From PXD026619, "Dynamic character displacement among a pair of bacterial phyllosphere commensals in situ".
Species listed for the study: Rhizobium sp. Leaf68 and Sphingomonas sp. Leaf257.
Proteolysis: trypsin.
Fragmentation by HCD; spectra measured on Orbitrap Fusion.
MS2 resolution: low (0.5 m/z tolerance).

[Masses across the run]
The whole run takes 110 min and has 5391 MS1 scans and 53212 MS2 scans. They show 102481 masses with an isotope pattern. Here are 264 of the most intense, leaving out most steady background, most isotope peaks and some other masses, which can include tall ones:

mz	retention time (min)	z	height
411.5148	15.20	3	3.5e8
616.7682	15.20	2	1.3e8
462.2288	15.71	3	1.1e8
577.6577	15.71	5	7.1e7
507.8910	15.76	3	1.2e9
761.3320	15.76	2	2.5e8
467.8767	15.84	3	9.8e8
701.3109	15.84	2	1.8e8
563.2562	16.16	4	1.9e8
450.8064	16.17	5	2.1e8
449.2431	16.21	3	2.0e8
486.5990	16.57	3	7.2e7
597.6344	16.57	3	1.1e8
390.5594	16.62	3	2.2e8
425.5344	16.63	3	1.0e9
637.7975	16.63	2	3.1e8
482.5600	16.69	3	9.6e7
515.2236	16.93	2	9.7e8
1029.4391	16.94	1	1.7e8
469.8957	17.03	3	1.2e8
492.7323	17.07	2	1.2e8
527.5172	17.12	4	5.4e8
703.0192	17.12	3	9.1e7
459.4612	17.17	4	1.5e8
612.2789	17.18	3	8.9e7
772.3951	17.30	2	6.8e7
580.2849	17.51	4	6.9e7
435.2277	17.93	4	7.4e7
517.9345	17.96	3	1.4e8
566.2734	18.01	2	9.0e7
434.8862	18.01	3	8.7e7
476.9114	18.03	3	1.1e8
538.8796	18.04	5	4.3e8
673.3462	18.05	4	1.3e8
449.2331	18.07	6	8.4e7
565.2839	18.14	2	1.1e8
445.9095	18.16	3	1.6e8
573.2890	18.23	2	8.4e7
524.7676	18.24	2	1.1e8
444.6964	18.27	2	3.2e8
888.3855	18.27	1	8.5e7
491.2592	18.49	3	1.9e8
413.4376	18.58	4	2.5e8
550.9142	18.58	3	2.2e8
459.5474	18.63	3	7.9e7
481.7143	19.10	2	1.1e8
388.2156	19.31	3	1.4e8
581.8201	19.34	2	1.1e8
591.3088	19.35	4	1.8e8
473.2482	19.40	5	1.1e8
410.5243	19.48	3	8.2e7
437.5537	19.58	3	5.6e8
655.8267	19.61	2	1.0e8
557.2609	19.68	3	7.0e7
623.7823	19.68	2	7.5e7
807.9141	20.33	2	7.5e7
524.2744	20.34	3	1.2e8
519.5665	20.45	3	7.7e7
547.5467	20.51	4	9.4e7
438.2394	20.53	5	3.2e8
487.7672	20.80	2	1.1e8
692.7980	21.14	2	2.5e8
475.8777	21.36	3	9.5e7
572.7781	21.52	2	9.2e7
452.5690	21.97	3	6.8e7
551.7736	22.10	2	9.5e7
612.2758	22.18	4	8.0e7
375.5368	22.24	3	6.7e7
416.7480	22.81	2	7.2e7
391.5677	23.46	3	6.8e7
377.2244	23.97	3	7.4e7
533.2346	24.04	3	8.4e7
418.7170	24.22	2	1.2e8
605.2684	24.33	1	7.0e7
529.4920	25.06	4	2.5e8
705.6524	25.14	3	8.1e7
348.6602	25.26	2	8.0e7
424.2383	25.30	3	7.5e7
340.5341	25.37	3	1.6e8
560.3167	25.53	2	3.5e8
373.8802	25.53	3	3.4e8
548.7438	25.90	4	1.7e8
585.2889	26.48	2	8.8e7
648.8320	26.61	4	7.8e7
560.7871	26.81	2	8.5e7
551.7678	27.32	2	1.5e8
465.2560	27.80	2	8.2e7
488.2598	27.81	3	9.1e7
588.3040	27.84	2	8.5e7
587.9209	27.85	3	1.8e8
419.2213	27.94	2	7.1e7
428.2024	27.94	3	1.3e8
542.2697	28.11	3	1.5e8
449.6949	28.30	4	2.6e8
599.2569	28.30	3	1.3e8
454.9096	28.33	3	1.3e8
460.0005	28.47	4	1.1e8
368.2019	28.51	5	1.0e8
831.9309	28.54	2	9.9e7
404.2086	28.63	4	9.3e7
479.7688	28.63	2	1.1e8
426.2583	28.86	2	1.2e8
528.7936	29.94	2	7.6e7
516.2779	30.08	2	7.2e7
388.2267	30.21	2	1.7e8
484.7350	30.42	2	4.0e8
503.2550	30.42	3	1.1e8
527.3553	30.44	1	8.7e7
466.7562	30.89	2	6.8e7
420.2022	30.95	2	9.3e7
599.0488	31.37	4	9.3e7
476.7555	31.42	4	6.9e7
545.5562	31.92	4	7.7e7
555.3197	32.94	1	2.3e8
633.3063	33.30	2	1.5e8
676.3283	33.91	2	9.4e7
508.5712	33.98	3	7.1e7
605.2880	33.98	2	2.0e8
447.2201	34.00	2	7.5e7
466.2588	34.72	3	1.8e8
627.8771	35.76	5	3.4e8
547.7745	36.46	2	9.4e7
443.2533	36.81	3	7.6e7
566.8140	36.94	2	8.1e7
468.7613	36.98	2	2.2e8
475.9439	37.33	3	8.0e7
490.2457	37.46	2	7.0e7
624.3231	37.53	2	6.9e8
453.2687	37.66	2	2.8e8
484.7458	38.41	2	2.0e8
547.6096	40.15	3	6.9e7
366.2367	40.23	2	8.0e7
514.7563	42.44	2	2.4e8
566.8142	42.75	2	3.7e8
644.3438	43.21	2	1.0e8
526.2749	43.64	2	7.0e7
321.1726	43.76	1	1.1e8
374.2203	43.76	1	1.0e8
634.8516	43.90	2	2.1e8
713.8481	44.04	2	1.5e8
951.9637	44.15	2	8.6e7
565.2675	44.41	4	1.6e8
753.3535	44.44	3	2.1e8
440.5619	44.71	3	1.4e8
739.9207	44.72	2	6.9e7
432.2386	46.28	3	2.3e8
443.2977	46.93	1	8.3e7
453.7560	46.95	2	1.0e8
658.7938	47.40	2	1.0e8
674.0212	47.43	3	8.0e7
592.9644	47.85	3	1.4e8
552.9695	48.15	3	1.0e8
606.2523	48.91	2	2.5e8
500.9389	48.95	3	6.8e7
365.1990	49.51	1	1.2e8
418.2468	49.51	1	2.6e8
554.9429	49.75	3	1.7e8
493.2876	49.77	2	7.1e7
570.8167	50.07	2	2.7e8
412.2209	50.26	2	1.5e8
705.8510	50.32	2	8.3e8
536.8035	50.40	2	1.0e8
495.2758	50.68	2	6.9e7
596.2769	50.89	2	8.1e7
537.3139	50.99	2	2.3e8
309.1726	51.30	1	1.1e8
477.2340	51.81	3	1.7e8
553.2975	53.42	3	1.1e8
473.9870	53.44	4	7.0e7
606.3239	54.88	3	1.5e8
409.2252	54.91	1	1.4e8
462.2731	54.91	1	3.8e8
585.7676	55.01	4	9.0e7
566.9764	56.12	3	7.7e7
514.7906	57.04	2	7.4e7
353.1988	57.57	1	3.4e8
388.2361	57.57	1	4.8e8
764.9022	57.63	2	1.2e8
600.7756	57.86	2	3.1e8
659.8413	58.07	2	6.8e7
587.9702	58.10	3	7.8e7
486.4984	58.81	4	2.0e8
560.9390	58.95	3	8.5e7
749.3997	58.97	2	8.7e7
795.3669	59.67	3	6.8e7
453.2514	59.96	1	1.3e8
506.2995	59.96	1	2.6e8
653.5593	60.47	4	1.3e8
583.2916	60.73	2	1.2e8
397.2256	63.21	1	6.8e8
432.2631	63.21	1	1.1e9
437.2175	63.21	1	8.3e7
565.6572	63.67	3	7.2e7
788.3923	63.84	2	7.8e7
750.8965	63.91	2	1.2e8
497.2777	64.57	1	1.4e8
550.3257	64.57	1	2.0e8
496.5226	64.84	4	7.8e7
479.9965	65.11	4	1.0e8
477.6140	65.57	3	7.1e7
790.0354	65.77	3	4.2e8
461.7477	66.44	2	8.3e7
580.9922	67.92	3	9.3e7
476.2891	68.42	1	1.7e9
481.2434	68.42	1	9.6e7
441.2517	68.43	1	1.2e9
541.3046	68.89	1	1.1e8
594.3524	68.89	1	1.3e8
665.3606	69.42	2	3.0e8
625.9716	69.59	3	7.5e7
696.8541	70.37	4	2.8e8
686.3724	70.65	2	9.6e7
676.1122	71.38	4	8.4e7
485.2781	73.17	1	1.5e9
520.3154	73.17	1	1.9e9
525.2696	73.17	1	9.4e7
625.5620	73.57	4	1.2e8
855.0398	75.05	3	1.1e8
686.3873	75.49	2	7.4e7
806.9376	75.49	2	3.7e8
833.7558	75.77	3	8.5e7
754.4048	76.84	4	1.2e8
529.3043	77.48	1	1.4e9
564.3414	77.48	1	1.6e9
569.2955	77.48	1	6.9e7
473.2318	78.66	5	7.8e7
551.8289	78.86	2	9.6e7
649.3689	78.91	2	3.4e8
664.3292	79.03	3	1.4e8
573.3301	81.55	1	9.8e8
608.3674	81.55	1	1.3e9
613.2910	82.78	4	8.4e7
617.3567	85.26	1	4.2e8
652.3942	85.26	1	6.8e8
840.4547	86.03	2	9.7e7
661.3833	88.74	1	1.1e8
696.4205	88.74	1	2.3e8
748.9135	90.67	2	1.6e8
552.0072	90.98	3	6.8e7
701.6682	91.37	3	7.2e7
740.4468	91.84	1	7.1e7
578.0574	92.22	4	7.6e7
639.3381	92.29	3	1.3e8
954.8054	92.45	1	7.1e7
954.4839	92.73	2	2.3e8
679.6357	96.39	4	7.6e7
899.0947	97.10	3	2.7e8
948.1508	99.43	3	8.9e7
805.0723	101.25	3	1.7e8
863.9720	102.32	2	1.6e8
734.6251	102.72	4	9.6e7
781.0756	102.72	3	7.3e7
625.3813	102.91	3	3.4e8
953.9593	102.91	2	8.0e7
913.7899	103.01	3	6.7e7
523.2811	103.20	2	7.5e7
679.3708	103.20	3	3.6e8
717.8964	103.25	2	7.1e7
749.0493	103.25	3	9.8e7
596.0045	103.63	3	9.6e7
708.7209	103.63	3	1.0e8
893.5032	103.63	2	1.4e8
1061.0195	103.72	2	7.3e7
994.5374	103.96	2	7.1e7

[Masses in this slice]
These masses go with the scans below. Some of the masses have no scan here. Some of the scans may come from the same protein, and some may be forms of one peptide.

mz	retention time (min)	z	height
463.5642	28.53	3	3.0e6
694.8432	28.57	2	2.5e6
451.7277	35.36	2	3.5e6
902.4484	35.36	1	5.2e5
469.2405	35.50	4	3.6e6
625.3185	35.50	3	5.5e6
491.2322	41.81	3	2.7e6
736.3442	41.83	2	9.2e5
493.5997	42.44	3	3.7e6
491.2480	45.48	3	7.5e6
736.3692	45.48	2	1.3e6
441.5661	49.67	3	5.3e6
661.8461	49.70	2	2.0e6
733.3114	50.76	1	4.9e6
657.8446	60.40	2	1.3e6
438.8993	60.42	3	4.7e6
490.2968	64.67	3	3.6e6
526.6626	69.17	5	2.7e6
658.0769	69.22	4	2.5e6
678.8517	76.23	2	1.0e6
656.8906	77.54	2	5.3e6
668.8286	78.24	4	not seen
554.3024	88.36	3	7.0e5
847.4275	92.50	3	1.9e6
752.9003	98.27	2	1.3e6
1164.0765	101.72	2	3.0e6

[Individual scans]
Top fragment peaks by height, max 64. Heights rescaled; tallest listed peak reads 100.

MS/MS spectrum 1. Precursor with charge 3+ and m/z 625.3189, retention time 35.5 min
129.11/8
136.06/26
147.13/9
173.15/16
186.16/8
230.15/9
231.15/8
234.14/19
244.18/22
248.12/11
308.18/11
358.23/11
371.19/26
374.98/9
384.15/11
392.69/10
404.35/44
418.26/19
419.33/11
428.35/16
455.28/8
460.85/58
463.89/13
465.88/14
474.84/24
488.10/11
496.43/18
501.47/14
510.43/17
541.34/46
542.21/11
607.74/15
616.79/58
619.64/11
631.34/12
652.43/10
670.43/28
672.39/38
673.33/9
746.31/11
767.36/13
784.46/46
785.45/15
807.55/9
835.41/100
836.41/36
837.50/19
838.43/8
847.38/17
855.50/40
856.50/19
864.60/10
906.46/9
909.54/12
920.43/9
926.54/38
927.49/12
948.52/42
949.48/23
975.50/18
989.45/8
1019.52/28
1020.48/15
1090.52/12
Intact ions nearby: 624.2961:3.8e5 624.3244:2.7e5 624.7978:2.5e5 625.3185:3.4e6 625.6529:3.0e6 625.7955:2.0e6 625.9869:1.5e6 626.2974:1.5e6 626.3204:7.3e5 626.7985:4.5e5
Peak labels: y1 +K 147.13; y2 +S 234.14; y3 +H 371.19; y3 2+ 186.16; y5 +GL 541.34; y6 +E 670.43; y7 +N 784.46; y7 2+ 392.69; y8 +A 855.50; y8 2+ 428.35; y9 +A 926.54; b6 672.39; b7 +Y 835.41; b7 2+ 418.26; b8 +L 948.52; b8 2+ 474.84; b9 +A 1019.52; b9 2+ 510.43; b10 +A 1090.52; b16 2+ 864.60; y1-H2O 129.11; y7-NH3 767.36; b8-H2O 2+ 465.88; b9-H2O 2+ 501.47; a2 173.15; y9 2+ or y13 3+ 463.89; prec-H2O 3+ 619.64; imm(Y) 136.06; y5 M+1 542.21; b6 M+1 673.33; y7 M+1 785.45; b7 M+1 836.41; y8 M+1 856.50; y9 M+1 927.49; b8 M+1 949.48; b9 M+1 1020.48
What it could be:
1) SLERGEYLAANEGLHSK (firm, 99%)

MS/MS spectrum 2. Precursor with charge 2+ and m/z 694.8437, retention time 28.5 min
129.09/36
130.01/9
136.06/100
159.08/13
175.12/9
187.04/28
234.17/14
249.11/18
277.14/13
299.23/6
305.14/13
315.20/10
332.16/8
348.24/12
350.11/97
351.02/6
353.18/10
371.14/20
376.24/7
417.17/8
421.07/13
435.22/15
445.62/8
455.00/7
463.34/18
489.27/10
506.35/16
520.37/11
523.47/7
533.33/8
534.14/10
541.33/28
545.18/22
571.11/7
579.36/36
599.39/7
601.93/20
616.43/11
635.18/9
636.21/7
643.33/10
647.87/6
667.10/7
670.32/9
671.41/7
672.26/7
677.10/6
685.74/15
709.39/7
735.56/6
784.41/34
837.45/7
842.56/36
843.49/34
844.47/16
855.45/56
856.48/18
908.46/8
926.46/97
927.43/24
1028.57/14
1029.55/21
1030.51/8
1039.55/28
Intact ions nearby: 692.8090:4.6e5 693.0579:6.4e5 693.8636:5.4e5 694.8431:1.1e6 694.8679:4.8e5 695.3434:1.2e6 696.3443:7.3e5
Compared with scan 1, this peptide measures about 485.26 Da lighter. The peaks in common include scan 1's y2, y3, y5, y6, y7, y8 and y9. Shifted by that mass: that scan's b6 to 187.04 (b2 here), b7 to 350.11 (b3 here), b8 to 463.34 (b4 here), b9 to 534.14 (b5 here).
Peak labels: y2 +SK 234.17; y3 +H 371.14; y5 +GL 541.33; y6 +E 670.32; y7 +N 784.41; y8 +A 855.45; y9 +A 926.46; y10 +L 1039.55; y10 2+ 520.37; y11 2+ +Y 601.93; b2 +GE 187.04; b3 +Y 350.11; b4 +L 463.34; b5 +A 534.14; y1-H2O 129.09; y3-H2O 353.18; y8-H2O 837.45; y9-H2O 908.46; b3-H2O 332.16; a2 159.08; a4 435.22; a5 506.35; prec-H2O 2+ 685.74; imm(Y) 136.06; b3 M+1 351.02; y8 M+1 856.48; y9 M+1 927.43
What it could be:
1) GEYLAANEGLHSK (firm, 99%)

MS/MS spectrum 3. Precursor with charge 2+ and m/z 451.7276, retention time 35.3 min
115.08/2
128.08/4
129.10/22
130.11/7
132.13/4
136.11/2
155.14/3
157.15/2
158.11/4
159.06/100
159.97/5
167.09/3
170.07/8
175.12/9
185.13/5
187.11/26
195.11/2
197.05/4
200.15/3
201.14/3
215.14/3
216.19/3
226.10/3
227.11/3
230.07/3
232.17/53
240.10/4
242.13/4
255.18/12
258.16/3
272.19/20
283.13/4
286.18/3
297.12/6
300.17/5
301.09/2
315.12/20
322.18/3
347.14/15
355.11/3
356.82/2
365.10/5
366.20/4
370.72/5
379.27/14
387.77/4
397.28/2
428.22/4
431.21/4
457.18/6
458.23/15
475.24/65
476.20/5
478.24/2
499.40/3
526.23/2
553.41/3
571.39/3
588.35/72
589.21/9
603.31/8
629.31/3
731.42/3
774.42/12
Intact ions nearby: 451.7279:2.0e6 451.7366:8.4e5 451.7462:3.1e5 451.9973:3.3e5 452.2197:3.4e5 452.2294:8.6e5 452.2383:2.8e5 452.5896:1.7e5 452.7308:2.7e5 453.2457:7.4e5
Peak labels: y1 +R 175.12; y2 +G 232.17; y3 +D 347.14; y4 +Q 475.24; y5 +L 588.35; y6 +W 774.42; b2 +GA 129.10; b3 +W 315.12; b4 +L 428.22; y1-H2O 157.15; y1-NH3 158.11; y2-NH3 215.14; y4-NH3 458.23; b3-H2O 297.12; imm(W) 159.06; y4 M+1 476.20; y5 M+1 589.21
What it could be:
1) GAWLQDGR (firm, 99%)

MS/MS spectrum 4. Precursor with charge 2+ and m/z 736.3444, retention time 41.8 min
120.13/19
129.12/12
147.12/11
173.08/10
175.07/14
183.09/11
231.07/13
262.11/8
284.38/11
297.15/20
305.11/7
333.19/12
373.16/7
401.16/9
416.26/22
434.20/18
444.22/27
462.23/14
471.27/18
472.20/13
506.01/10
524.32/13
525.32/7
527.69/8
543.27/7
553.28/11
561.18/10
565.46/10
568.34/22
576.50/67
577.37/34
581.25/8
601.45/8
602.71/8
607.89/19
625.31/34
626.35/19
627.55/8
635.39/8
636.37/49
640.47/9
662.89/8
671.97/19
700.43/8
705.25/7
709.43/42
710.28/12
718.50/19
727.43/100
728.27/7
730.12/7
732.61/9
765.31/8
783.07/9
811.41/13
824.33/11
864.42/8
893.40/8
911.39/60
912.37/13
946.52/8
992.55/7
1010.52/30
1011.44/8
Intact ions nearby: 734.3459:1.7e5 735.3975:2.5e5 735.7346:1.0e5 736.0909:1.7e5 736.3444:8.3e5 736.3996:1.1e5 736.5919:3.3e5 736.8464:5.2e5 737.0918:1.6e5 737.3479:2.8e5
Peak labels: y1 +K 147.12; y2 +D 262.11; y6 709.43; y7 +D 824.33; y8 +S 911.39; y9 +V 1010.52; y9 2+ 506.01; y11 2+ +GF 607.89; y12 2+ +G 636.37; y13 2+ +A 671.97; b5 462.23; b6 +V 561.18; y1-H2O 129.12; y9-H2O 992.55; b2-H2O 183.09; b4-H2O 297.15; b5-H2O 444.22; b6-H2O 543.27; a2 173.08; a5 434.20; prec-H2O 2+ 727.43; imm(F) 120.13; y6 M+1 710.28; y8 M+1 912.37; y9 M+1 1011.44
What it could be:
1) EAGGFVSDFRGSDK (firm, 99%)

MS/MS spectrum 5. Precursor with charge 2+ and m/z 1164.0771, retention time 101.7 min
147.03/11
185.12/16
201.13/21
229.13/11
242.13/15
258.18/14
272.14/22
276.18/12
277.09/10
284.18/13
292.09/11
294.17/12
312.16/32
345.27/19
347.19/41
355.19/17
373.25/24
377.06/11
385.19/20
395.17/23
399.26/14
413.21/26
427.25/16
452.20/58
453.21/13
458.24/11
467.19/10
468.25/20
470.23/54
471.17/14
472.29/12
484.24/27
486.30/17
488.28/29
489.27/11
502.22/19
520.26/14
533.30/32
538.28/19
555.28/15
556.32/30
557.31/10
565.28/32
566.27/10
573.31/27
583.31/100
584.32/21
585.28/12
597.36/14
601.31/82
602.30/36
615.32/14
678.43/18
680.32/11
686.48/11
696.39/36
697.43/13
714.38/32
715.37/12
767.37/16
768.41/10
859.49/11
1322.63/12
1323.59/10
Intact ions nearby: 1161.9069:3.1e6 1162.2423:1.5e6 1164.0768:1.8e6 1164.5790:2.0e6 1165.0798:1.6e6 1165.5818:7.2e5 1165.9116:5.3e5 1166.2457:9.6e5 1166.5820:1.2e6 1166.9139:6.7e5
Peak labels: y1 +K 147.03; y2 +E 276.18; y3 +A 347.19; y4 +W 533.30; y5 +F 680.32; y6 +S 767.37; y11 1322.63; b2 +EV 229.13; b5 +TTG 488.28; b6 +L 601.31; b7 +I 714.38; y2-H2O 258.18; b3-H2O 312.16; b4-H2O 413.21; b5-H2O 470.23; b6-H2O 583.31; b7-H2O 696.39; b8-H2O 859.49; a2 201.13; a6 573.31; a7 686.48; b5-H2O M+1 471.17; b5 M+1 489.27; b6-H2O M+1 584.32; b6 M+1 602.30; b7-H2O M+1 697.43; b7 M+1 715.37; y11 M+1 1323.59
What it could be:
1) EVTTGLIYQPLTDESFWAEK (firm, 99%)

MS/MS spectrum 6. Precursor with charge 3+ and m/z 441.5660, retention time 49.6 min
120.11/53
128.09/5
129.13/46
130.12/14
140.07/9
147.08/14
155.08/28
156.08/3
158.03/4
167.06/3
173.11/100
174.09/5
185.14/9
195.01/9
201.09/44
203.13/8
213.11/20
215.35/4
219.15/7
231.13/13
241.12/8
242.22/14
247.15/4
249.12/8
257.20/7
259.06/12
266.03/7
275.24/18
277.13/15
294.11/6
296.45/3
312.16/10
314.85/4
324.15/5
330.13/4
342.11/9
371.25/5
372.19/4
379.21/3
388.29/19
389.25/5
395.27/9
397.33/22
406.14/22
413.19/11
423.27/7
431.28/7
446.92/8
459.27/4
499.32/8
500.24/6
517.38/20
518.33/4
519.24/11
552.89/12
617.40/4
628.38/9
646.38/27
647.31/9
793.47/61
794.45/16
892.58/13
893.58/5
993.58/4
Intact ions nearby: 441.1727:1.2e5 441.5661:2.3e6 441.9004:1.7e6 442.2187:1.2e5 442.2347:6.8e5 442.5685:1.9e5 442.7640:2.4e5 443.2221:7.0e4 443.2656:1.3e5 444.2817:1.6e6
Peak labels: y1 +K 147.08; y2 +K 275.24; y3 +L 388.29; y4 +E 517.38; y5 +E 646.38; y6 +F 793.47; y6 2+ 397.33; y7 +V 892.58; y7 2+ 446.92; y8 +T 993.58; b2 +AE 201.09; b3 +E 330.13; b4 +T 431.28; y1-H2O 129.13; y3-NH3 371.25; y4-H2O 499.32; y5-H2O 628.38; y5-H2O 2+ 314.85; y9-H2O 2+ 552.89; y10-H2O 2+ 617.40; b3-H2O 312.16; b4-H2O 413.19; b8-H2O 2+ 459.27; a2 173.11; imm(F) 120.11; y3 M+1 389.25; y4 M+1 518.33; y5 M+1 647.31; y6 M+1 794.45; y7 M+1 893.58
What it could be:
1) AEETVFEELKK (firm, 99%)

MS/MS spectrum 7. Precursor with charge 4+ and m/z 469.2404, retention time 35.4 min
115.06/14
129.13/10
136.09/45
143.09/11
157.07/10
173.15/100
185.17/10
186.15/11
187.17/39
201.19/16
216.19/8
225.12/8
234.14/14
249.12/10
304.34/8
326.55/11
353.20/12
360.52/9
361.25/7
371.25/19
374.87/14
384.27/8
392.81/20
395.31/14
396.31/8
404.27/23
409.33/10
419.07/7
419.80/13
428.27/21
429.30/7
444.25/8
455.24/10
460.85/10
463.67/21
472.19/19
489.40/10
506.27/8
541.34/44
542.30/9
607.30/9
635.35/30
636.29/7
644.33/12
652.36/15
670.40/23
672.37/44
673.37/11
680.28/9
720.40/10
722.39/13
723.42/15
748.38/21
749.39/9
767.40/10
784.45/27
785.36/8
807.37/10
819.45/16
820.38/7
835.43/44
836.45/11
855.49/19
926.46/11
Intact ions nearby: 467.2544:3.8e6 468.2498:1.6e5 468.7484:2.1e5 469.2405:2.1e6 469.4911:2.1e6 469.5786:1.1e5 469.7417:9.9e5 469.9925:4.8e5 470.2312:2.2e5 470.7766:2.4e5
The same neutral mass as scan 1, at another charge and at about the same time. Shared peaks include scan 1's y3 2+, y5, y6, y7, y7 2+, y8, y8 2+ and y9.
Peak labels: y2 +SK 234.14; y3 +H 371.25; y3 2+ 186.15; y5 +GL 541.34; y6 +E 670.40; y7 +N 784.45; y7 2+ 392.81; y8 +A 855.49; y8 2+ 428.27; y9 +A 926.46; b2 +SL 201.19; b6 672.37; b7 +Y 835.43; y1-H2O 129.13; y2-H2O 216.19; y3-H2O 353.20; y6-H2O 652.36; y7-NH3 767.40; a2 173.15; y9 2+ or y13 3+ 463.67; imm(Y) 136.09; y5 M+1 542.30; b6 M+1 673.37; y7 M+1 785.36; b7 M+1 836.45
What it could be:
1) SLERGEYLAANEGLHSK (firm, 99%)

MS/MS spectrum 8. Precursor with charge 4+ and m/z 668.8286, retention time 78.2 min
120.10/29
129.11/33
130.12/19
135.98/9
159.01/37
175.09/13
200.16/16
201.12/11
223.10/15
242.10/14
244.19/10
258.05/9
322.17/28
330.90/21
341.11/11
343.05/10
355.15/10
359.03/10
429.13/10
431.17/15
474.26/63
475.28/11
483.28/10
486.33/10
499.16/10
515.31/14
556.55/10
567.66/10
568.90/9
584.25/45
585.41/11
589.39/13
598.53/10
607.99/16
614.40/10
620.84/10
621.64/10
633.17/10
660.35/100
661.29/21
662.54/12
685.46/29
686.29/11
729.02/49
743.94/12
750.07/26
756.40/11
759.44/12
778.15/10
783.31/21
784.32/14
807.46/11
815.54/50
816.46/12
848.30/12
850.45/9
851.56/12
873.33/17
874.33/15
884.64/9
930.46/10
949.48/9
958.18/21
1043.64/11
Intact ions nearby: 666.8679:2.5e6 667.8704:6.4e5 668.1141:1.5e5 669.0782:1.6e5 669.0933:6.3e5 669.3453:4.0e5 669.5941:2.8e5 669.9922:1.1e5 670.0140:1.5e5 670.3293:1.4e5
Peak labels: y1 +R 175.09; y4 2+ +SKP 244.19; y5 +P 584.25; y7 +GD 756.40; y8 +K 884.64; y12 2+ 620.84; y13 2+ +E 685.46; y14 2+ +E 750.07; y15 2+ +M 815.54; b4 483.28; b4 2+ 242.10; b6 +WN 783.31; b7 +F 930.46; b8 +L 1043.64; imm(F) 120.10; imm(W) 159.01; y5 M+1 585.41; b6 M+1 784.32
What it could be:
1) [+43.0058]-ARPDWNFLMEEGGEIKGDPSKPR (fair, 75%)
2) other (speculative, 25%)

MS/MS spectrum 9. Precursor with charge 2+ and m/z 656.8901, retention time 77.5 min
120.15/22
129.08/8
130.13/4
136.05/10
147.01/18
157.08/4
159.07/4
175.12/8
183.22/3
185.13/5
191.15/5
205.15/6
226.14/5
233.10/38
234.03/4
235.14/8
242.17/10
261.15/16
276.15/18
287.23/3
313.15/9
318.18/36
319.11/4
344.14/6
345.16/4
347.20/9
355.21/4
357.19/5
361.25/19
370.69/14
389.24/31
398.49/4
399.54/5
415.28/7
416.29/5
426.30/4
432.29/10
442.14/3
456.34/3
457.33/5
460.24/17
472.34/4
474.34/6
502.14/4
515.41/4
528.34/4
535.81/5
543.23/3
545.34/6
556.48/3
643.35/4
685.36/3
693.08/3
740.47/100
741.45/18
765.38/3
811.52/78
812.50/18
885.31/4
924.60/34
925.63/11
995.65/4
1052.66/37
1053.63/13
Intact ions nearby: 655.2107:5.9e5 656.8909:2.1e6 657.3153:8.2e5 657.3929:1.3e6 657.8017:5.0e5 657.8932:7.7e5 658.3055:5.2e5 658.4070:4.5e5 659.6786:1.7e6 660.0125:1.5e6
Peak labels: y1 +R 175.12; y4 +AGI 416.29; y5 +V 515.41; y6 +Q 643.35; y7 +P 740.47; y7 2+ 370.69; y8 +A 811.52; y9 +I 924.60; y10 +A 995.65; y11 +G 1052.66; b2 +IF 261.15; b3 +G 318.18; b4 +A 389.24; y1-H2O 157.08; a2 233.10; a4 361.25; a5 474.34; a6 545.34; imm(F) 120.15; y7 M+1 741.45; y8 M+1 812.50; y9 M+1 925.63; y11 M+1 1053.63
What it could be:
1) IFGAIAPQVAGIR (firm, 99%)

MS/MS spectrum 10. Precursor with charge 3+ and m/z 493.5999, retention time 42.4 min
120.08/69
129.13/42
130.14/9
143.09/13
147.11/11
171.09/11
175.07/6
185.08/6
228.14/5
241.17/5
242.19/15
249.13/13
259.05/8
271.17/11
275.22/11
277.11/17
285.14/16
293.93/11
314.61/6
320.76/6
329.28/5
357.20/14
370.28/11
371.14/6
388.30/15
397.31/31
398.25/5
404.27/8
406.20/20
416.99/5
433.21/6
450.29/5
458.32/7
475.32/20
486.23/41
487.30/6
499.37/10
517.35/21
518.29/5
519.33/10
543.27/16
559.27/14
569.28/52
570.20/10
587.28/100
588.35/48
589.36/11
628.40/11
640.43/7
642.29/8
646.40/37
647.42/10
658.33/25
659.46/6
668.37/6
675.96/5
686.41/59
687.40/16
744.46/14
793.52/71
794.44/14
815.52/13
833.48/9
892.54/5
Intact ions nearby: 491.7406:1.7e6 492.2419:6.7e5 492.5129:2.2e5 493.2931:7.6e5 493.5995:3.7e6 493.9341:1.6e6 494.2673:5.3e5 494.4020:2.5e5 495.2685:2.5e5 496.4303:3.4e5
Compared with scan 6, this peptide measures about 156.10 Da heavier. Recurring here: scan 6's y1, y2, y3, y4, y5, y6, y6 2+ and y7. Shifted by that mass: scan 6's b2 to 357.20 (b3 here), b3 to 486.23 (b4 here), b4 to 587.28 (b5 here).
Peak labels: y1 +K 147.11; y2 +K 275.22; y3 +L 388.30; y4 +E 517.35; y5 +E 646.40; y6 +F 793.52; y6 2+ 397.31; y7 +V 892.54; b2 +RA 228.14; b3 +E 357.20; b4 +E 486.23; b5 +T 587.28; b6 +V 686.41; b7 +F 833.48; y3-H2O 370.28; y4-H2O 499.37; y5-H2O 628.40; b5-H2O 569.28; b6-H2O 668.37; a3 329.28; a4 458.32; a5 559.27; a1 or y1-H2O 129.13; imm(F) 120.08; b4 M+1 487.30; y4 M+1 518.29; b5-H2O M+1 570.20; b5 M+1 588.35; y5 M+1 647.42; b6 M+1 687.40; y6 M+1 794.44
What it could be:
1) RAEETVFEELKK (firm, 99%)

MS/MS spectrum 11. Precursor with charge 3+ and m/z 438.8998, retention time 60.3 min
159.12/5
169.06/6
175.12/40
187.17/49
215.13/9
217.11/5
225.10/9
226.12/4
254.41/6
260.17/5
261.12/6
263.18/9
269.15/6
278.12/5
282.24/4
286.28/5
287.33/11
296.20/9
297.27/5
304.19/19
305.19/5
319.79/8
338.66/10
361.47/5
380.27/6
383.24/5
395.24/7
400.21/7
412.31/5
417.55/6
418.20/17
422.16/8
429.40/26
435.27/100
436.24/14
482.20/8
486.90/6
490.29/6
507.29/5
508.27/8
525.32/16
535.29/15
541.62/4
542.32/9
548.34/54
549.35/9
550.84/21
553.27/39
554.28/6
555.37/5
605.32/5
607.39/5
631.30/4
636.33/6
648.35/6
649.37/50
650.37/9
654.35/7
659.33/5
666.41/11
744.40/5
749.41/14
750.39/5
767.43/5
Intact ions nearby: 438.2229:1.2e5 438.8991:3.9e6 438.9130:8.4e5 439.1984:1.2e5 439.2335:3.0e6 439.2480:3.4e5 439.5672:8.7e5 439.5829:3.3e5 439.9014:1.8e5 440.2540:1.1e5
Peak labels: y1 +R 175.12; y2 +E 304.19; y3 +M 435.27; y4 +I 548.34; y5 +T 649.37; b2 +AS 159.12; b3 +H 296.20; b4 +S 383.24; b6 +GL 553.27; b7 +L 666.41; b8 +T 767.43; y3-NH3 418.20; y7-H2O 2+ 429.40; b3-H2O 278.12; b5-H2O 422.16; b6-H2O 535.29; b7-H2O 648.35; b8-H2O 749.41; y3 M+1 436.24; y4 M+1 549.35; b6 M+1 554.28; y5 M+1 650.37; b8-H2O M+1 750.39
What it could be:
1) ASHSGLLTIMER (firm, 99%)

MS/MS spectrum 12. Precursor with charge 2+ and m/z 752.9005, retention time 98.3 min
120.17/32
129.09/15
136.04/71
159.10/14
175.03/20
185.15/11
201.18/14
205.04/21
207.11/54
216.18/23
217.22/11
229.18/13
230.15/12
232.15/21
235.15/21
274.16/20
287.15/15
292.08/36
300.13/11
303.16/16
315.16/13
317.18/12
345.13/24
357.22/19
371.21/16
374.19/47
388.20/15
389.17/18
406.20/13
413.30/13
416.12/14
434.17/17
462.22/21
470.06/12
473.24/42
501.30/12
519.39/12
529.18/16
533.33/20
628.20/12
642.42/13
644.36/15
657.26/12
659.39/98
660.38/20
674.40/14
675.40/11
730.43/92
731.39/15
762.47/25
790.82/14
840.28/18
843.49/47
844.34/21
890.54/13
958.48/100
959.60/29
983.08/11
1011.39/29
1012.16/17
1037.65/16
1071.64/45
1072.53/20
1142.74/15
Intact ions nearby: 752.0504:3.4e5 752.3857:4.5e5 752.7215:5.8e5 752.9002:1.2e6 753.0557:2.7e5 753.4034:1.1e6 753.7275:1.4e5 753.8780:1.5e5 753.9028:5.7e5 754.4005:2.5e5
Peak labels: y1 +R 175.03; y2 +G 232.15; y3 +A 303.16; y4 +A 374.19; y5 +V 473.24; y6 +W 659.39; y7 +A 730.43; y8 +L 843.49; y9 +D 958.48; y10 +L 1071.64; y11 +A 1142.74; b2 +FG 205.04; b3 +S 292.08; b5 +AA 434.17; y4-NH3 357.22; b3-H2O 274.16; b4-H2O 345.13; b5-H2O 416.12; b6-H2O 529.18; b7-H2O 644.36; a5 406.20; imm(W) 159.10; y6 M+1 660.38; y7 M+1 731.39; y8 M+1 844.34; y9 M+1 959.60; y10 M+1 1072.53
What it could be:
1) FGSAALDLAWVAAGR (firm, 99%)

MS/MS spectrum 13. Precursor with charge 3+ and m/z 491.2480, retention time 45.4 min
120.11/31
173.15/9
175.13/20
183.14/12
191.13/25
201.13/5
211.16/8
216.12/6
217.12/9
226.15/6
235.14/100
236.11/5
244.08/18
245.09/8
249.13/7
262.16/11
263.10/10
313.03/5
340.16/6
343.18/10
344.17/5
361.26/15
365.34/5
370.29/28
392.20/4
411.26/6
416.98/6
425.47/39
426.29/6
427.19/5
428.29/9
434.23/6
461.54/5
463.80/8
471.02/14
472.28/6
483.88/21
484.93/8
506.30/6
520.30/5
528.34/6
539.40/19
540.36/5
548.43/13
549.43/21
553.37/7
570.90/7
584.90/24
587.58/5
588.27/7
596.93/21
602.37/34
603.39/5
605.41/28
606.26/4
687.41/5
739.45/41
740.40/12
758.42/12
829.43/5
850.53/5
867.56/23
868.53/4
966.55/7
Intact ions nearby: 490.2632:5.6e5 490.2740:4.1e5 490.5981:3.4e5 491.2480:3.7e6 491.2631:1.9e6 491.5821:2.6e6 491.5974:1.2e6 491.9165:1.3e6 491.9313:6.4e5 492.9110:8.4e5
Peak labels: y1 +R 175.13; y2 +S 262.16; y3 +V 361.26; y5 +LQ 602.37; y6 +H 739.45; y6 2+ 370.29; y7 +Q 867.56; y7 2+ 434.23; y8 +V 966.55; y9 2+ +E 548.43; b4 506.30; y2-H2O 244.08; y3-H2O 343.18; y4-NH3 472.28; y7-H2O 2+ 425.47; y9-H2O 2+ 539.40; b5-NH3 588.27; a2 235.14; y10 2+ or b5 605.41; imm(F) 120.11; y5 M+1 603.39; y6 M+1 740.40; y7 M+1 868.53
What it could be:
1) DFNEVQHLQVSR (firm, 99%)

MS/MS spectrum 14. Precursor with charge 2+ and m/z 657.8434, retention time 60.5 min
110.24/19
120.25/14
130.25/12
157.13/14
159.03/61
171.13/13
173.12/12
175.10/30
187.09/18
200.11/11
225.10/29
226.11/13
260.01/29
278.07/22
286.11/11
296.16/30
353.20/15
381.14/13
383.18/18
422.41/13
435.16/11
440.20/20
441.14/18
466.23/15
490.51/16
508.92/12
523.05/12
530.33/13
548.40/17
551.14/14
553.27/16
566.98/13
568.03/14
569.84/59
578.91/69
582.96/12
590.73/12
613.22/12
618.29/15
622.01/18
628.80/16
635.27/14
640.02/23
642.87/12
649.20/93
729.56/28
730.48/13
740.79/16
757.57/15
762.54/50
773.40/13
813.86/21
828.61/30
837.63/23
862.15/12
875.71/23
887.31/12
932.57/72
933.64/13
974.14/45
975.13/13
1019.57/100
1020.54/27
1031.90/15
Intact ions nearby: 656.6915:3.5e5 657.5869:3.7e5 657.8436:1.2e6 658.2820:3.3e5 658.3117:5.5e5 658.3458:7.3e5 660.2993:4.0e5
Same neutral mass as scan 11, at another charge and at about the same time. Recurring here: scan 11's b2, b3, b4, b6, y1, y3 and y4.
Peak labels: y1 +R 175.10; y3 +ME 435.16; y4 +I 548.40; y6 +LT 762.54; y8 +GL 932.57; y9 +S 1019.57; y10 2+ +H 578.91; b2 +AS 159.03; b3 +H 296.16; b4 +S 383.18; b5 +G 440.20; b6 +L 553.27; y1-H2O 157.13; y2-H2O 286.11; y4-H2O 530.33; y10-H2O 2+ 569.84; b3-H2O 278.07; y8 M+1 933.64; y9 M+1 1020.54
What it could be:
1) ASHSGLLTIMER (firm, 99%)

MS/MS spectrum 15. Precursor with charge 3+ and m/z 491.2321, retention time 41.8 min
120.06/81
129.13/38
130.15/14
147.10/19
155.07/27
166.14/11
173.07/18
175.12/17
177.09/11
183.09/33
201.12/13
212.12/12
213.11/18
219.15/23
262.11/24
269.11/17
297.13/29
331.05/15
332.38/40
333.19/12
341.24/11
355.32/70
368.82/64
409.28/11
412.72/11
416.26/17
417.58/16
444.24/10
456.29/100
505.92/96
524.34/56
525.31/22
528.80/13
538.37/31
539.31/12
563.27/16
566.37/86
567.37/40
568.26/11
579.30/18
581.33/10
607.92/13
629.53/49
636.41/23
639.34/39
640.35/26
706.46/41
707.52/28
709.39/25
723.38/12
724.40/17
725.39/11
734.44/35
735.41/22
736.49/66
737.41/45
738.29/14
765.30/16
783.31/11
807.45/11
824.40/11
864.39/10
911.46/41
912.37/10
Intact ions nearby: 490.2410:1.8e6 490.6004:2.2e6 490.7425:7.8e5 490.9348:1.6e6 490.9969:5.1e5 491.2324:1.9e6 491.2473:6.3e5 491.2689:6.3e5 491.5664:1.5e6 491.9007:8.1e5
Same neutral mass as scan 4, at another charge and at about the same time. The peaks in common include that scan's y1, y2, y6, y7, y8, y9 2+, y11 2+ and y12 2+.
Peak labels: y1 +K 147.10; y2 +D 262.11; y3 2+ +S 175.12; y6 +FRG 709.39; y6 2+ 355.32; y7 +D 824.40; y7 2+ 412.72; y8 +S 911.46; y9 2+ +V 505.92; y10 2+ +F 579.30; y11 2+ +G 607.92; y12 2+ +G 636.41; b2 +EA 201.12; y1-H2O 129.13; b2-H2O 183.09; b4-H2O 297.13; b5-H2O 444.24; a2 173.07; imm(F) 120.06; y8 M+1 912.37
What it could be:
1) EAGGFVSDFRGSDK (firm, 99%)

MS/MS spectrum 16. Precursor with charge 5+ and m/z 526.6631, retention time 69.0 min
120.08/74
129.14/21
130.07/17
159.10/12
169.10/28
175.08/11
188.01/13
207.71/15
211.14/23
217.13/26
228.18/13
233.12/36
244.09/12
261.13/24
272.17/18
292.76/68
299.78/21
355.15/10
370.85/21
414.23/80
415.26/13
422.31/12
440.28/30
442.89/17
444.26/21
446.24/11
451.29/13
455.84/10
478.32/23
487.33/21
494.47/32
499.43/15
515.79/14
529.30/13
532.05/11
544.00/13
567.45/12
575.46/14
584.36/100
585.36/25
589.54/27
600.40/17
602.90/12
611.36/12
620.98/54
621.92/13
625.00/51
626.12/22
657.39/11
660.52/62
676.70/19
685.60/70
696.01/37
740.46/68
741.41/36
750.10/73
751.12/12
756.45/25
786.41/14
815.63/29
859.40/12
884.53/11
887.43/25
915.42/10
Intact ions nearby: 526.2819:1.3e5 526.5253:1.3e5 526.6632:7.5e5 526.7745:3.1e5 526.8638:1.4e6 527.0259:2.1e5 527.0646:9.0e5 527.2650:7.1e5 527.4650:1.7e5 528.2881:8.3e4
Peak labels: y1 +R 175.08; y2 +P 272.17; y4 +SK 487.33; y5 +P 584.36; y5 2+ 292.76; y7 +GD 756.45; y8 +K 884.53; y8 2+ 442.89; y9 2+ +I 499.43; y12 2+ +GGE 620.98; y12 3+ 414.23; y13 2+ +E 685.60; y14 2+ +E 750.10; y15 2+ +M 815.63; b2 +AR 228.18; b4 +PD 440.28; b6 +WN 740.46; b6 2+ 370.85; b7 +F 887.43; b7 2+ 444.26; b2-NH3 211.14; b4-H2O 422.31; imm(F) 120.08; imm(W) 159.10; y5 M+1 585.36; b6 M+1 741.41
What it could be:
1) ARPDWNFLMEEGGEIKGDPSKPR (firm, 99%)

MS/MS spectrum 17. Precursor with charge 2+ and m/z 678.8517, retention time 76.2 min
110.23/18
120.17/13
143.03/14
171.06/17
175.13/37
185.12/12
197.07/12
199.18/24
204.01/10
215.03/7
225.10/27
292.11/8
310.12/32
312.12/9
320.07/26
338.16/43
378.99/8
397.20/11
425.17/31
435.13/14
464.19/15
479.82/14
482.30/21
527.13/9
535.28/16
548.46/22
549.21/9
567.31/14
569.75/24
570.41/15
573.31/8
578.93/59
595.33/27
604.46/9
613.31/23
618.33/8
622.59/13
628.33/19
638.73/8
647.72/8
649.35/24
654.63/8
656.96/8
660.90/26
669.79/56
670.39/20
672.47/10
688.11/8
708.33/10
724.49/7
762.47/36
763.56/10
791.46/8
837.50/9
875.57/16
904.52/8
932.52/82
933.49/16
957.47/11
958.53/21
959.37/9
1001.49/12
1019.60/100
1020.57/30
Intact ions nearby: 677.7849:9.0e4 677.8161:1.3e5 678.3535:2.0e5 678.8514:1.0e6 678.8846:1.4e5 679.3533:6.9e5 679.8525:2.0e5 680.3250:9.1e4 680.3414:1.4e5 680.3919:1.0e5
Relative to scan 11, this peptide measures about 42.01 Da heavier. Recurring here: scan 11's y1, y3, y4 and y5. Moved by the same mass: that scan's b3 to 338.16, b4 to 425.17, b6 to 595.33, b7 to 708.33.
Peak labels: y1 +R 175.13; y3 +ME 435.13; y4 +I 548.46; y5 +T 649.35; y6 +L 762.47; y7 +L 875.57; y8 +G 932.52; y9 +S 1019.60; y10 2+ +H 578.93; y11 2+ +S 622.59; b3 +[+42.0106]-ASH 338.16; b4 +S 425.17; b5 +G 482.30; b6 +L 595.33; b7 +L 708.33; b3-H2O 320.07; b5-H2O 464.19; b8-H2O 791.46; b9-H2O 904.52; a3 310.12; a4 397.20; a6 567.31; prec-H2O 2+ 669.79; imm(H) 110.23; y6 M+1 763.56; y8 M+1 933.49; y9 M+1 1020.57
What it could be:
1) [+42.0106]-ASHSGLLTIMER (firm, 99%)

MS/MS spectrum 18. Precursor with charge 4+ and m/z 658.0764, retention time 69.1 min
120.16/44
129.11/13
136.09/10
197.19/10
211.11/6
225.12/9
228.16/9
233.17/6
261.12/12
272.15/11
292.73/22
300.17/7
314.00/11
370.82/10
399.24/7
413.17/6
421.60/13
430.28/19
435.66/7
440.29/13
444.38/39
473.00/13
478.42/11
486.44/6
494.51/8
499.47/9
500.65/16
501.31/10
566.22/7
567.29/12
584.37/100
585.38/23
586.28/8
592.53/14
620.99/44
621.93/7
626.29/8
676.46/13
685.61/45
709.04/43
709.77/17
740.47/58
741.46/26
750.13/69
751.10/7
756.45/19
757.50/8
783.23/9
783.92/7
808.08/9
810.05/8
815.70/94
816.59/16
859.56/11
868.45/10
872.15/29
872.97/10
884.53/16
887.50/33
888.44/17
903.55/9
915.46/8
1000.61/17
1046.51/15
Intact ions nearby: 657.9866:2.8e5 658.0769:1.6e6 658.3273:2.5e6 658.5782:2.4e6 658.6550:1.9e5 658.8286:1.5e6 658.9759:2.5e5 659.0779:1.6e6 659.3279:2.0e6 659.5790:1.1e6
Same neutral mass as scan 16, at another charge and at about the same time. Shared peaks include that scan's y5 2+, y7, y8, y9 2+, y12 2+, y13 2+, y14 2+ and y15 2+.
Peak labels: y2 +PR 272.15; y5 +PSK 584.37; y5 2+ 292.73; y7 +GD 756.45; y8 +K 884.53; y9 2+ +I 499.47; y11 2+ +GE 592.53; y12 2+ +G 620.99; y13 2+ +E 685.61; y14 2+ +E 750.13; y15 2+ +M 815.70; y16 2+ +L 872.15; b2 +AR 228.16; b4 +PD 440.29; b5 +W 626.29; b5 2+ 314.00; b6 +N 740.47; b6 2+ 370.82; b7 +F 887.50; b7 2+ 444.38; b8 +L 1000.61; b2-NH3 211.11; b14-H2O 2+ 808.08; y14 3+ or b8 2+ 500.65; imm(F) 120.16; y5 M+1 585.38; b6 M+1 741.46; y7 M+1 757.50; b7 M+1 888.44
What it could be:
1) ARPDWNFLMEEGGEIKGDPSKPR (firm, 99%)

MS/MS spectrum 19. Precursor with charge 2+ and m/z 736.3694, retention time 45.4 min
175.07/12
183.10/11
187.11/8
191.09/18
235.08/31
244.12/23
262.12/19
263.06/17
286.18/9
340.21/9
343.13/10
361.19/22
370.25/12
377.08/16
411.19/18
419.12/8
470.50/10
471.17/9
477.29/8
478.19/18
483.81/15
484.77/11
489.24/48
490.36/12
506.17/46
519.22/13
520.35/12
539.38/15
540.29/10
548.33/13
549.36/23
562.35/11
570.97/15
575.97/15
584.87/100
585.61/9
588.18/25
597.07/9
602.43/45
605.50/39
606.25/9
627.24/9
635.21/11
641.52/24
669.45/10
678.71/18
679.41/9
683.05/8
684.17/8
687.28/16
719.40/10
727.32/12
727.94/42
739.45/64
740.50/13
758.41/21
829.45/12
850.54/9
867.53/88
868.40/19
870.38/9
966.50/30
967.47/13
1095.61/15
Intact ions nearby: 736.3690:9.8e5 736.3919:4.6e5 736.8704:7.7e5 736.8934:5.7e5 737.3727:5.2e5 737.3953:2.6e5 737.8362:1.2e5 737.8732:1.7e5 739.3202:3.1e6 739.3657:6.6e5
Same neutral mass as scan 13, in a different charge state and at about the same time. Recurring here: scan 13's y2, y3, y5, y6, y6 2+, y7, y8 and y9 2+.
Peak labels: y1 +R 175.07; y2 +S 262.12; y3 +V 361.19; y4 +Q 489.24; y5 +L 602.43; y6 +H 739.45; y6 2+ 370.25; y7 +Q 867.53; y8 +V 966.50; y9 +E 1095.61; y9 2+ 548.33; y10 2+ +N 605.50; b2 +DF 263.06; b3 +N 377.08; b4 +E 506.17; b7 +VQH 870.38; y2-H2O 244.12; b5-NH3 588.18; a2 235.08; a4 478.19; prec-H2O 2+ 727.32; y4 M+1 490.36; y6 M+1 740.50; y7 M+1 868.40; y8 M+1 967.47
What it could be:
1) DFNEVQHLQVSR (firm, 99%)

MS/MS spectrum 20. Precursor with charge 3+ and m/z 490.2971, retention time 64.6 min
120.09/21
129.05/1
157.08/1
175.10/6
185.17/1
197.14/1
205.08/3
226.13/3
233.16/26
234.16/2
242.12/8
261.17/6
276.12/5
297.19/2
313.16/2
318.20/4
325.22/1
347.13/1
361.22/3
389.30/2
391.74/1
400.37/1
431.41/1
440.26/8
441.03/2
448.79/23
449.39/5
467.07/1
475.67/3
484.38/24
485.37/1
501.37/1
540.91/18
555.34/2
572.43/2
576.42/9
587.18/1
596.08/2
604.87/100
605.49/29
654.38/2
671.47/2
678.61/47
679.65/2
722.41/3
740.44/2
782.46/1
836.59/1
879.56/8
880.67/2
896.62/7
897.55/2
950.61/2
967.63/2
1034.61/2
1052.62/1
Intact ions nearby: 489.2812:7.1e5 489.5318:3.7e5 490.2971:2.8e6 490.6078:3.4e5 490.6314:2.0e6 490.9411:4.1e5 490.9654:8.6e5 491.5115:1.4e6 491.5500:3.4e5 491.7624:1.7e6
Relative to scan 9, the neutral mass is about 156.10 Da heavier. The peaks in common include that scan's b2, b3 and y1. Shifted by that mass, divided by the ion's charge: scan 9's y4 to 572.43 (y5 here), y7 to 896.62 (y8 here), y7 2+ to 448.79 (y8 2+ here), y8 to 967.63 (y9 here).
Peak labels: y1 +R 175.10; y5 572.43; y8 +PQV 896.62; y8 2+ 448.79; y9 +A 967.63; y10 2+ +I 540.91; y11 2+ +A 576.42; y12 2+ +G 604.87; y13 2+ +F 678.61; b2 +IF 261.17; b3 +G 318.20; y2-H2O 313.16; a2 233.16; b9-H2O 2+ or y8-NH3 2+ 440.26; b9-H2O or y8-NH3 879.56; imm(F) 120.09
What it could be:
1) IFGAIAPQVAGIRR (firm, 99%)

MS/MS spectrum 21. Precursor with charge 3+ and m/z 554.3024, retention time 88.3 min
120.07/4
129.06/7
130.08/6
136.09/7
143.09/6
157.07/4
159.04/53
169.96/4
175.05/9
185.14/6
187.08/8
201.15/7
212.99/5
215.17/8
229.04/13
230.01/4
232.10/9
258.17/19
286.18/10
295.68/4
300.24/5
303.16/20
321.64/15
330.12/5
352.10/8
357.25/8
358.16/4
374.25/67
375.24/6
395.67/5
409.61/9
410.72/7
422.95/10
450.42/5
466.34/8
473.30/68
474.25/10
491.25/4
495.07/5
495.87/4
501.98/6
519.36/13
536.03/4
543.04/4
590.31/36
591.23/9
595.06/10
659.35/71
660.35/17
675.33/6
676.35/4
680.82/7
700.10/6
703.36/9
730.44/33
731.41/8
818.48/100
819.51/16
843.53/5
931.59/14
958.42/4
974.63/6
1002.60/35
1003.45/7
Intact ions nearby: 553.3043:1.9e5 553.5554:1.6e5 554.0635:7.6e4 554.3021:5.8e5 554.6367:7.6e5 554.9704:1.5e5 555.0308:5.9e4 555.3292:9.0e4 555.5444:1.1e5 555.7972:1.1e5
Compared with scan 12, this peptide measures about 156.10 Da heavier. Shared peaks include that scan's y1, y2, y3, y4, y5, y6, y7 and y8. Moved by the same mass: scan 12's b5 to 590.31 (b6 here).
Peak labels: y1 +R 175.05; y2 +G 232.10; y3 +A 303.16; y4 +A 374.25; y5 +V 473.30; y6 +W 659.35; y7 +A 730.44; y8 +L 843.53; b5 519.36; b6 +A 590.31; b6 2+ 295.68; b7 +L 703.36; b7 2+ 352.10; b8 +D 818.48; b8 2+ 409.61; b9 +L 931.59; b9 2+ 466.34; b10 +A 1002.60; b10 2+ 501.98; b11 2+ +W 595.06; y2-NH3 215.17; y4-NH3 357.25; a1 129.06; a5 491.25; b2-H2O or y3-NH3 286.18; imm(F) 120.07; imm(W) 159.04; y4 M+1 375.24; y5 M+1 474.25; b6 M+1 591.23; y6 M+1 660.35; y7 M+1 731.41; b8 M+1 819.51; b10 M+1 1003.45
What it could be:
1) RFGSAALDLAWVAAGR (firm, 99%)

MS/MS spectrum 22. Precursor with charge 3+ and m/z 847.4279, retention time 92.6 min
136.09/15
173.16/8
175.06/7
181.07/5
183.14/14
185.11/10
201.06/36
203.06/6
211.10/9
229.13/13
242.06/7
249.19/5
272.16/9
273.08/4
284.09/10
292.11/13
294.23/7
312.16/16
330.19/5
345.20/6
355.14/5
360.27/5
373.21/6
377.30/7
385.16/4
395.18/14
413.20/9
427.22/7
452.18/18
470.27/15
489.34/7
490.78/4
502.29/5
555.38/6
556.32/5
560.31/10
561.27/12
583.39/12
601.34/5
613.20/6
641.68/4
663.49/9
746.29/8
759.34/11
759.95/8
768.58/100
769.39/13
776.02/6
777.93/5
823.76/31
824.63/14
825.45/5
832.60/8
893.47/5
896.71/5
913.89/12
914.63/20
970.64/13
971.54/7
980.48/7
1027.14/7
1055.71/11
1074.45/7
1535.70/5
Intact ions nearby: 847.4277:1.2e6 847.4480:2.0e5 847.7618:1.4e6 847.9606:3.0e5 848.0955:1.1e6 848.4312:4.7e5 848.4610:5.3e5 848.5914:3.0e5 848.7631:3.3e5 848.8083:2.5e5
Relative to scan 5, the neutral mass is about 213.12 Da heavier. Shared peaks include that scan's b2 and b6. Shifted by that mass: that scan's y1 to 360.27 (y3 here), y2 to 489.34 (y4 here), y3 to 560.31 (y5 here), y4 to 746.29 (y6 here), y5 to 893.47 (y7 here).
Peak labels: y1 +R 175.06; y3 +KG 360.27; y4 +E 489.34; y5 +A 560.31; y6 +W 746.29; y7 +F 893.47; y8 +S 980.48; y8 2+ 490.78; y11 2+ +TDE 663.49; y13 +PL 1535.70; y13 2+ 768.58; y14 2+ +Q 832.60; y15 2+ +Y 913.89; y16 2+ +I 970.64; y18 2+ +GL 1055.71; b2 +EV 229.13; b3 +T 330.19; b6 +TGL 601.34; y13-H2O 2+ 759.34; b2-H2O 211.10; b3-H2O 312.16; b4-H2O 413.20; b5-H2O 470.27; b6-H2O 583.39; a2 201.06; imm(Y) 136.09
What it could be:
1) EVTTGLIYQPLTDESFWAEKGR (firm, 99%)

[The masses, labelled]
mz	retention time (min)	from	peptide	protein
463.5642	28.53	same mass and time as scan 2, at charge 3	GEYLAANEGLHSK	Inositol-1-monophosphatase (A0A147J205)
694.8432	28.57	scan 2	GEYLAANEGLHSK	Inositol-1-monophosphatase (A0A147J205)
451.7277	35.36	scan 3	GAWLQDGR	Inositol-1-monophosphatase (A0A147J205)
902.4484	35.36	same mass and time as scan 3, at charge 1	GAWLQDGR	Inositol-1-monophosphatase (A0A147J205)
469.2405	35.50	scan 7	SLERGEYLAANEGLHSK	Inositol-1-monophosphatase (A0A147J205)
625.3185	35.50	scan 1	SLERGEYLAANEGLHSK	Inositol-1-monophosphatase (A0A147J205)
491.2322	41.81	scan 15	EAGGFVSDFRGSDK	Inositol-1-monophosphatase (A0A147J205)
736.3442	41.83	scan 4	EAGGFVSDFRGSDK	Inositol-1-monophosphatase (A0A147J205)
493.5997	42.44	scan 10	RAEETVFEELKK	Inositol-1-monophosphatase (A0A147J205)
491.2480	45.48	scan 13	DFNEVQHLQVSR	Inositol-1-monophosphatase (A0A147J205)
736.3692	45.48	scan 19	DFNEVQHLQVSR	Inositol-1-monophosphatase (A0A147J205)
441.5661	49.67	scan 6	AEETVFEELKK	Inositol-1-monophosphatase (A0A147J205)
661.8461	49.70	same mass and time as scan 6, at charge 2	AEETVFEELKK	Inositol-1-monophosphatase (A0A147J205)
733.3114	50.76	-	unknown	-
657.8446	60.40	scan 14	ASHSGLLTIMER	Inositol-1-monophosphatase (A0A147J205)
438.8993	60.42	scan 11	ASHSGLLTIMER	Inositol-1-monophosphatase (A0A147J205)
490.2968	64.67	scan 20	IFGAIAPQVAGIRR	Inositol-1-monophosphatase (A0A147J205)
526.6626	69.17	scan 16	ARPDWNFLMEEGGEIKGDPSKPR	Inositol-1-monophosphatase (A0A147J205)
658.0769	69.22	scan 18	ARPDWNFLMEEGGEIKGDPSKPR	Inositol-1-monophosphatase (A0A147J205)
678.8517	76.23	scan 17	[+42.0106]-ASHSGLLTIMER	Inositol-1-monophosphatase (A0A147J205)
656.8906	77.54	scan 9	IFGAIAPQVAGIR	Inositol-1-monophosphatase (A0A147J205)
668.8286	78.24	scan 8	[+43.0058]-ARPDWNFLMEEGGEIKGDPSKPR (uncertain)	Inositol-1-monophosphatase (A0A147J205), if the peptide is right
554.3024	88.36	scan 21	RFGSAALDLAWVAAGR	Inositol-1-monophosphatase (A0A147J205)
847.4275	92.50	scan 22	EVTTGLIYQPLTDESFWAEKGR	Inositol-1-monophosphatase (A0A147J205)
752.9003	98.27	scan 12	FGSAALDLAWVAAGR	Inositol-1-monophosphatase (A0A147J205)
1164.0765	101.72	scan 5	EVTTGLIYQPLTDESFWAEK	Inositol-1-monophosphatase (A0A147J205)

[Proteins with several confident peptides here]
- Scans 1, 2, 3, 4, 5, 6, 7, 9, 10, 11, 12, 13, 14, 15, 16, 17, 18, 19, 20, 21 and 22: 15 peptides of Inositol-1-monophosphatase (HKX05_02190, A0A147J205, Sphingomonas sanguinis). These scans cover residues 2-13, 25-36, 49-83, 118-147, 179-207 and 230-260 of its 270 residues. Scan 8 may belong here too.